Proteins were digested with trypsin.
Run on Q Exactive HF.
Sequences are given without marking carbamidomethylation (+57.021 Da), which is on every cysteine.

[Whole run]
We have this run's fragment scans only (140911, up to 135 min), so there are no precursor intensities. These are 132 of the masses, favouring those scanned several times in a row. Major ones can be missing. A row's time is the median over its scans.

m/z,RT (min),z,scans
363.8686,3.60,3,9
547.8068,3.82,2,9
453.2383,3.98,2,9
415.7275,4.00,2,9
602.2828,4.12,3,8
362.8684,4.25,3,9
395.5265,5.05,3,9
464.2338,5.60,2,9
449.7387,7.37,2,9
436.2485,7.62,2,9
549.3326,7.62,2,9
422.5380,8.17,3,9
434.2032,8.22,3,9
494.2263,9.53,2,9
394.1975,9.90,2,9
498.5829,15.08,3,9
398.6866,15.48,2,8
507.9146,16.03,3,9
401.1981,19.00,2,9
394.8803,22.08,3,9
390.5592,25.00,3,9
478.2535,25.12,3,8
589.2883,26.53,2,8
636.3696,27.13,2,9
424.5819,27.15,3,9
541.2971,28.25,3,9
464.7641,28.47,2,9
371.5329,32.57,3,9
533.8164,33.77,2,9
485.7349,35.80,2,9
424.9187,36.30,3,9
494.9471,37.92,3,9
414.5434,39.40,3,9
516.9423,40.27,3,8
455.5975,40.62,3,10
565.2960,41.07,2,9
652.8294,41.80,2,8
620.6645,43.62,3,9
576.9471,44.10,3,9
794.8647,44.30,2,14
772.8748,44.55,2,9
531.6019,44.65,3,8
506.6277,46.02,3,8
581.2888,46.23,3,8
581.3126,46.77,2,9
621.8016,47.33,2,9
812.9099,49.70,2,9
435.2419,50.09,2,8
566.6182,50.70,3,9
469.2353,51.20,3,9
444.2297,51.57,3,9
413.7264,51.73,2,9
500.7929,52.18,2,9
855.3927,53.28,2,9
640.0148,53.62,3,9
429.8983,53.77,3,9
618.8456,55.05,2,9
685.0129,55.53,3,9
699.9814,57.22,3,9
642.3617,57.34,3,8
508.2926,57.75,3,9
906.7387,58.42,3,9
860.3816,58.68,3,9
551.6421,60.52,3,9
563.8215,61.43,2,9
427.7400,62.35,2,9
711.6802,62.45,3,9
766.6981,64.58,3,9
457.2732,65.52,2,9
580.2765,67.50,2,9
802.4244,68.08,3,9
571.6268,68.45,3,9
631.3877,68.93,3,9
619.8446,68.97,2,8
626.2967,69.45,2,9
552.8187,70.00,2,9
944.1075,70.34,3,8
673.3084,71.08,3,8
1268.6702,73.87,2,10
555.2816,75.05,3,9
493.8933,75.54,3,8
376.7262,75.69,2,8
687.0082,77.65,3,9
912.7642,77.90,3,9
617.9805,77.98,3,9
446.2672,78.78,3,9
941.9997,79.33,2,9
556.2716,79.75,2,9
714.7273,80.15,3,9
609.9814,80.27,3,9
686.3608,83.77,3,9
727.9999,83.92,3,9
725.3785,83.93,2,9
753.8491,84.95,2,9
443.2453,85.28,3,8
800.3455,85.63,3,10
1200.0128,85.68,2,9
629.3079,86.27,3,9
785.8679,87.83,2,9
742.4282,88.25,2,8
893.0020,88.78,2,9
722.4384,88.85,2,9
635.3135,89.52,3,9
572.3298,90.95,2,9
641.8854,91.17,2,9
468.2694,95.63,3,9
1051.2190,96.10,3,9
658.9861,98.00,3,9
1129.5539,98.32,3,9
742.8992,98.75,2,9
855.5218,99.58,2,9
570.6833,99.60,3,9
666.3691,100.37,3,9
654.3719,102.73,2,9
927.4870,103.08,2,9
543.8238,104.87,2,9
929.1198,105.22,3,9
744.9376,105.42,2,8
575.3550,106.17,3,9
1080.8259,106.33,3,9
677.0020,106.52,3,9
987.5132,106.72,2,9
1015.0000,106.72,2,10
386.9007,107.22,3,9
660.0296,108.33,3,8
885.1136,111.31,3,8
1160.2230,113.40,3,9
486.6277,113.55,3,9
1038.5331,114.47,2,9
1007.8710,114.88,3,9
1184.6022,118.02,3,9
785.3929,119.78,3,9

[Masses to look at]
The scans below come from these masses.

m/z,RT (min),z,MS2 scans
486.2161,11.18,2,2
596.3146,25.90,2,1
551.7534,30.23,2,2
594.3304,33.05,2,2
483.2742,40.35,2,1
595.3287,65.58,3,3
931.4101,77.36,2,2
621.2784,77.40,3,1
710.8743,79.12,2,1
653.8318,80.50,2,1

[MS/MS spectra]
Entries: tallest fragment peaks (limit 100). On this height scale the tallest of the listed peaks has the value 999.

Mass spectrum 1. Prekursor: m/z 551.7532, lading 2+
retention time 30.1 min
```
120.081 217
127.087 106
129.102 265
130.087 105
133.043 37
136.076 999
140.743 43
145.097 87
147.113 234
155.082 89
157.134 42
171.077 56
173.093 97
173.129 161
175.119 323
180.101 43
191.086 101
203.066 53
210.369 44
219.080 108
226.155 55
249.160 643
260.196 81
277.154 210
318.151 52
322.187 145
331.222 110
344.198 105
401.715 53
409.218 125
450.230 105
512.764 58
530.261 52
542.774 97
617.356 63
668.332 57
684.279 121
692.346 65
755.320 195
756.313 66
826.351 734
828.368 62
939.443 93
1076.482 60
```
Peaks accounted for: 133.04: imm C(cam); 136.08: imm Y; 175.12: y1; 249.16: a2; 277.15: b2; 409.22: y3; 684.28: y5; 755.32: y6; 826.35: y7; 939.44: y8
Call: YLAACDAYR
Certainty: 95%

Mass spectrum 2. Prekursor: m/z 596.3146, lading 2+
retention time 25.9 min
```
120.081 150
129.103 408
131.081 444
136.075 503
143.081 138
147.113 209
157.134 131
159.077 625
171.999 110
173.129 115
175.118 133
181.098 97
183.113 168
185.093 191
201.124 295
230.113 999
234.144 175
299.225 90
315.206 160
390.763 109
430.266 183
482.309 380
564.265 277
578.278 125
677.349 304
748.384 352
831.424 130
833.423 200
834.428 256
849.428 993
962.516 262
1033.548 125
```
Peaks accounted for: 129.10: y1-H2O; 131.08: a2; 143.08: int. AA; 147.11: y1; 159.08: b2; 230.11: b3; 234.14: y2; 564.27: y5; 677.35: y6; 748.38: y7; 831.42: y8-H2O; 849.43: y8; 962.52: y9; 1033.55: y10
Call: SAAITALNSESK
Certainty: 99%

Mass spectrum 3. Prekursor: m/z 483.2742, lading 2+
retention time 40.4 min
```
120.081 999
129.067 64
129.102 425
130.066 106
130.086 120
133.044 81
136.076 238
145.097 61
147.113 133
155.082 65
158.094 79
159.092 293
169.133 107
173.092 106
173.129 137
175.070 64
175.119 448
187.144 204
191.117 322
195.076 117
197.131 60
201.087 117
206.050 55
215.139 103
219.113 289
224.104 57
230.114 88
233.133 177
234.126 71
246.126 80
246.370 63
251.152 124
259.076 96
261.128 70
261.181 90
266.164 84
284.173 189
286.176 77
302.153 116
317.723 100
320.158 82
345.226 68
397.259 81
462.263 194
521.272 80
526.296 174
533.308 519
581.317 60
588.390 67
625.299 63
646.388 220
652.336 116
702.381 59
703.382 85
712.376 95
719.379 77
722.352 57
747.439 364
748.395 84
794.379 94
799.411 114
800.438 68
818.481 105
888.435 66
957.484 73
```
Peaks accounted for: 120.08: imm F; 145.10: int. AT-CO; 155.08: int. AT-H2O; 158.09: y1-NH3; 173.09: int. AT; 175.12: y1; 187.14: int. TL-CO; 191.12: a2; 215.14: int. TL; 219.11: b2; 286.18: int. ATL; 302.15: b3-H2O; 320.16: b3; 462.26: y4; 533.31: y5; 646.39: y6; 747.44: y7; 818.48: y8
Call: FATLATVSR
Certainty: 99%
Looks chimeric with: TQM(ox)LSASWELHK/3 at m/z 482.91, with 147.11: y1; 230.11: b2; 284.17: y2; 397.26: y3; 526.30: y4; 712.38: y5; 799.41: y6; 957.48: y8

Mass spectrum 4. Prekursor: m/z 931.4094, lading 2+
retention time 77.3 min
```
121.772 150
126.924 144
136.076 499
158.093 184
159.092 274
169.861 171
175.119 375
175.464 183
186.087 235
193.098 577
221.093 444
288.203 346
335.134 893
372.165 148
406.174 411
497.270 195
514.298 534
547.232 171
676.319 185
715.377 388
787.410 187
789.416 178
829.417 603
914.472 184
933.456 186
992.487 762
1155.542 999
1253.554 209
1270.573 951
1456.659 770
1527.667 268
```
Peaks accounted for: 136.08: imm Y; 158.09: y1-NH3; 159.09: imm W; 175.12: y1; 186.09: int. NA; 193.10: a2; 221.09: b2; 288.20: y2; 335.13: b3; 372.17: int. NAW; 406.17: b4; 497.27: y4-NH3; 514.30: y4; 715.38: y6; 829.42: y7; 992.49: y8; 1155.54: y9; 1253.55: y10-NH3; 1270.57: y10; 1456.66: y11; 1527.67: y12
Call: GYNAWDYYNSNPELR
Certainty: 99%

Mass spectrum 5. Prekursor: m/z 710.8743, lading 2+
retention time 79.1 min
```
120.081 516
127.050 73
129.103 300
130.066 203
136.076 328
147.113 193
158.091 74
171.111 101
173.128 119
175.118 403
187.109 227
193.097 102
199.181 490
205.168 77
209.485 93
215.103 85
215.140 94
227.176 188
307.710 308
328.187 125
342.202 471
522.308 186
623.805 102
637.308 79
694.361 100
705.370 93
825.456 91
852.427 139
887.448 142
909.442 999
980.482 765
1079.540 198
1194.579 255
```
Peaks accounted for: 120.08: imm F; 158.09: y1-NH3; 171.11: int. VA; 175.12: y1; 187.11: int. DV-CO; 199.18: a2; 215.10: int. DV; 227.18: b2; 328.19: int. LDV; 342.20: b3; 522.31: y4; 694.36: y6; 852.43: y8; 909.44: y9; 980.48: y10; 1079.54: y11; 1194.58: y12
Call: LLDVAGGTGDISFR
Certainty: 99%

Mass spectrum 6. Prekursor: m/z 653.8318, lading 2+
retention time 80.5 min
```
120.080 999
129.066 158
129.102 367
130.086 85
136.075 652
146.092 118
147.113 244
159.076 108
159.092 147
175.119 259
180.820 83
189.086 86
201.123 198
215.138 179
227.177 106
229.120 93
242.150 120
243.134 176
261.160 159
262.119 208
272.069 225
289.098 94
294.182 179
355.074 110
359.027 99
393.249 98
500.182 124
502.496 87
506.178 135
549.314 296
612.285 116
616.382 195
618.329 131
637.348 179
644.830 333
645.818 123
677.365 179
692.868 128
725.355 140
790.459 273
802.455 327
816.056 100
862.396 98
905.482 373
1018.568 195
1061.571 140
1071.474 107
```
Peaks accounted for: 120.08: imm F; 175.12: y1; 272.07: b2-NH3; 289.10: b2; 500.18: b4-NH3; 549.31: y4; 612.29: b5-H2O; 644.83: parent-H2O(2+); 677.37: y5; 790.46: y6; 905.48: y7; 1018.57: y8
Call: QCLDLQLFNR
Certainty: 99%

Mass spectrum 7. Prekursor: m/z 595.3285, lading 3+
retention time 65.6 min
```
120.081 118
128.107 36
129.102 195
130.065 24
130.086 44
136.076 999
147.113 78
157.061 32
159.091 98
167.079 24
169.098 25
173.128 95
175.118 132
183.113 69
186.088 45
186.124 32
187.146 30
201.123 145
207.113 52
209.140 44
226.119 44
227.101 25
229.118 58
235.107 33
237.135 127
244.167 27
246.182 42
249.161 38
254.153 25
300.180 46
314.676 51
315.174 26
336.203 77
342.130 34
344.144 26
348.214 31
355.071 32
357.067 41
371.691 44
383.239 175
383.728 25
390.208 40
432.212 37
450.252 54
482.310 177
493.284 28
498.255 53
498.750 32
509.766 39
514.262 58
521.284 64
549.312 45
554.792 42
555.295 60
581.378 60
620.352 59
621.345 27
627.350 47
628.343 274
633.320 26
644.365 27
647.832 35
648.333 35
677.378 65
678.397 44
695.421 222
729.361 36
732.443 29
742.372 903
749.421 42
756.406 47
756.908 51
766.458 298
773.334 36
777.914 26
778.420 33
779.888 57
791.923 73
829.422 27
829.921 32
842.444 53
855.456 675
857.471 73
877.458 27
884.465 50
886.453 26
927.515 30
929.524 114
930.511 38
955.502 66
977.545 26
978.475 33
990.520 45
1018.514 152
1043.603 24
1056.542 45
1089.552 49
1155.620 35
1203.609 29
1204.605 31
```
Peaks accounted for: 129.10: y1-H2O; 130.09: y1-NH3; 136.08: imm Y; 147.11: y1; 186.09: int. AN; 201.12: int. LD-CO; 207.11: int. YA-CO; 209.14: int. VH-CO; 229.12: int. LD; 235.11: int. YA; 237.14: int. VH; 246.18: y2; 336.20: int. VVH; 348.21: y6(2+); 371.69: b6(2+); 383.24: y3; 383.73: y7(2+); 482.31: y4; 509.77: b8(2+); 514.26: b4; 581.38: y5; 627.35: b5; 678.40: y6-NH3; 695.42: y6; 742.37: b6; 749.42: y7-NH3; 766.46: y7; 855.46: b7; 929.52: y8; 990.52: a8; 1018.51: b8; 1089.55: b9; 1203.61: b10; 1204.61: b10+i
Call: LRDELDLYANVVHVK
Certainty: 99%

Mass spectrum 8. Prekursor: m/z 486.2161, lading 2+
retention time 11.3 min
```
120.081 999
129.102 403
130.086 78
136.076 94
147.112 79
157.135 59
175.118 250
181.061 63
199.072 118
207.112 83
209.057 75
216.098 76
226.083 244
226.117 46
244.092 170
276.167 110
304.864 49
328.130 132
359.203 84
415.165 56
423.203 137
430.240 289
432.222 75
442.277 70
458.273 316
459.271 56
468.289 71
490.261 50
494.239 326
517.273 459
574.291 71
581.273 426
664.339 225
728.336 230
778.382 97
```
Peaks accounted for: 120.08: imm F; 175.12: y1; 216.10: a2; 226.08: b2-H2O; 244.09: b2; 276.17: y2; 359.20: y3-CH4SO; 423.20: y3; 430.24: y4-CH4SO; 494.24: y4; 517.27: y5-CH4SO; 581.27: y5; 664.34: y6-CH4SO; 728.34: y6; 778.38: y7-CH4SO
Call: ENFSAM(ox)TR
Certainty: 99%

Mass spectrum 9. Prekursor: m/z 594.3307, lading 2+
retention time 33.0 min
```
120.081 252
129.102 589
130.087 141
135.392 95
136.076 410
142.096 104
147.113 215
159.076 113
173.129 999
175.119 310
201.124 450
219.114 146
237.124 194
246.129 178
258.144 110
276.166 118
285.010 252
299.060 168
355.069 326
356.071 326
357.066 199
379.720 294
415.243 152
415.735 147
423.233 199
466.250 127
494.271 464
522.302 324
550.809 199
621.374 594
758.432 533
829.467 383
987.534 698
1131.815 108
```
Peaks accounted for: 120.08: imm F; 159.08: int. GT; 173.13: a2; 201.12: b2; 258.14: b3; 276.17: y2; 379.72: y6(2+); 415.24: y7(2+); 423.23: y3; 494.27: y9(2+); 522.30: y4; 550.81: y10(2+); 621.37: y5; 758.43: y6; 829.47: y7; 987.53: y9
Call: SLGTAHVVFSR(me)
Certainty: 55%

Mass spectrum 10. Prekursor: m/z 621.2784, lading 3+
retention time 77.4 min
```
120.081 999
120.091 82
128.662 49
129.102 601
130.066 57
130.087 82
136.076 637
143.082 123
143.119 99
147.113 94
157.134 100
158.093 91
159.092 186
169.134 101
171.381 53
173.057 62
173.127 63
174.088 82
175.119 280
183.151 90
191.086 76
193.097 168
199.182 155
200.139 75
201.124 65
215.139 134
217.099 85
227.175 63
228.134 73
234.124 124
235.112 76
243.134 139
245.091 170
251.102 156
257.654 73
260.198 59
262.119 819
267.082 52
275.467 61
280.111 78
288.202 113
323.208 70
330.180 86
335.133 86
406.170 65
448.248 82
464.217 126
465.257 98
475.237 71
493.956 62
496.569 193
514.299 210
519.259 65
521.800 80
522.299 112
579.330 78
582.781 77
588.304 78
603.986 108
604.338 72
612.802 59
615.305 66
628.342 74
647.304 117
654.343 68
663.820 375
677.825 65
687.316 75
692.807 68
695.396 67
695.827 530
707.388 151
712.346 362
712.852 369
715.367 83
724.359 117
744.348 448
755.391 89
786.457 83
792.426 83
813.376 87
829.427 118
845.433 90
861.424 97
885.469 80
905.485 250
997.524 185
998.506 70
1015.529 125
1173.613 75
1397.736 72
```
Same neutral mass as scan 4, at another charge and at about the same time. The peaks in common include scan 4's b3, b4, y1, y2, y4, y6 and y7.
Peaks accounted for: 136.08: imm Y; 158.09: y1-NH3; 159.09: imm W; 175.12: y1; 193.10: a2; 257.65: y4(2+); 288.20: y2; 335.13: b3; 406.17: b4; 514.30: y4; 628.34: y5; 715.37: y6; 829.43: y7
Call: GYNAWDYYNSNPELR
Certainty: 99%

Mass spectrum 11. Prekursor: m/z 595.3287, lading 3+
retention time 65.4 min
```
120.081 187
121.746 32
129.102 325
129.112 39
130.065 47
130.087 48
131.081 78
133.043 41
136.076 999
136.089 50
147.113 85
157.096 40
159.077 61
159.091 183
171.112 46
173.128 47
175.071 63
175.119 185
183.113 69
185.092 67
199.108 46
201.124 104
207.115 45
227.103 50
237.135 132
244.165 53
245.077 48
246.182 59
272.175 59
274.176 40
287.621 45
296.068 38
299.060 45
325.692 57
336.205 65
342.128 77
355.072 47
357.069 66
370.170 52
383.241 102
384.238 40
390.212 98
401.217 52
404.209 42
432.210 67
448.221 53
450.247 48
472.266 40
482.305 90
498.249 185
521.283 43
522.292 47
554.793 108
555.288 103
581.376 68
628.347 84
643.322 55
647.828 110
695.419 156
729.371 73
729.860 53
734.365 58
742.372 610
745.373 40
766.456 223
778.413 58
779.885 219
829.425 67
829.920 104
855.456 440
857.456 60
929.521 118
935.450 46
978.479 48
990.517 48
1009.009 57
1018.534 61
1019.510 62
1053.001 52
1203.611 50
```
The same precursor as scan 7 and at about the same time. The peaks in common include that scan's y1, y2, y3, y4, y5, y6, y7 and y8.
Peaks accounted for: 129.10: y1-H2O; 129.11: imm R; 130.09: y1-NH3; 136.08: imm Y; 147.11: y1; 246.18: y2; 336.21: int. VVH; 383.24: y3; 448.22: int. YANV; 450.25: int. NVVH; 482.31: y4; 581.38: y5; 643.32: b11-NH3(2+); 695.42: y6; 742.37: b6; 766.46: y7; 855.46: b7; 929.52: y8; 1203.61: b10
Call: LRDELDLYANVVHVK
Certainty: 99%

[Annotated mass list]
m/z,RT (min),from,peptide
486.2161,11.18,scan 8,ENFSAM(ox)TR
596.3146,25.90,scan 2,SAAITALNSESK
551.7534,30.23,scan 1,YLAACDAYR
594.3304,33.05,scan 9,SLGTAHVVFSR(me) (uncertain)
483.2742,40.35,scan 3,FATLATVSR
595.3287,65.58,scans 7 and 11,LRDELDLYANVVHVK
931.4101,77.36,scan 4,GYNAWDYYNSNPELR
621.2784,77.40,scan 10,GYNAWDYYNSNPELR
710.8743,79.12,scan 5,LLDVAGGTGDISFR
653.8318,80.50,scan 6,QCLDLQLFNR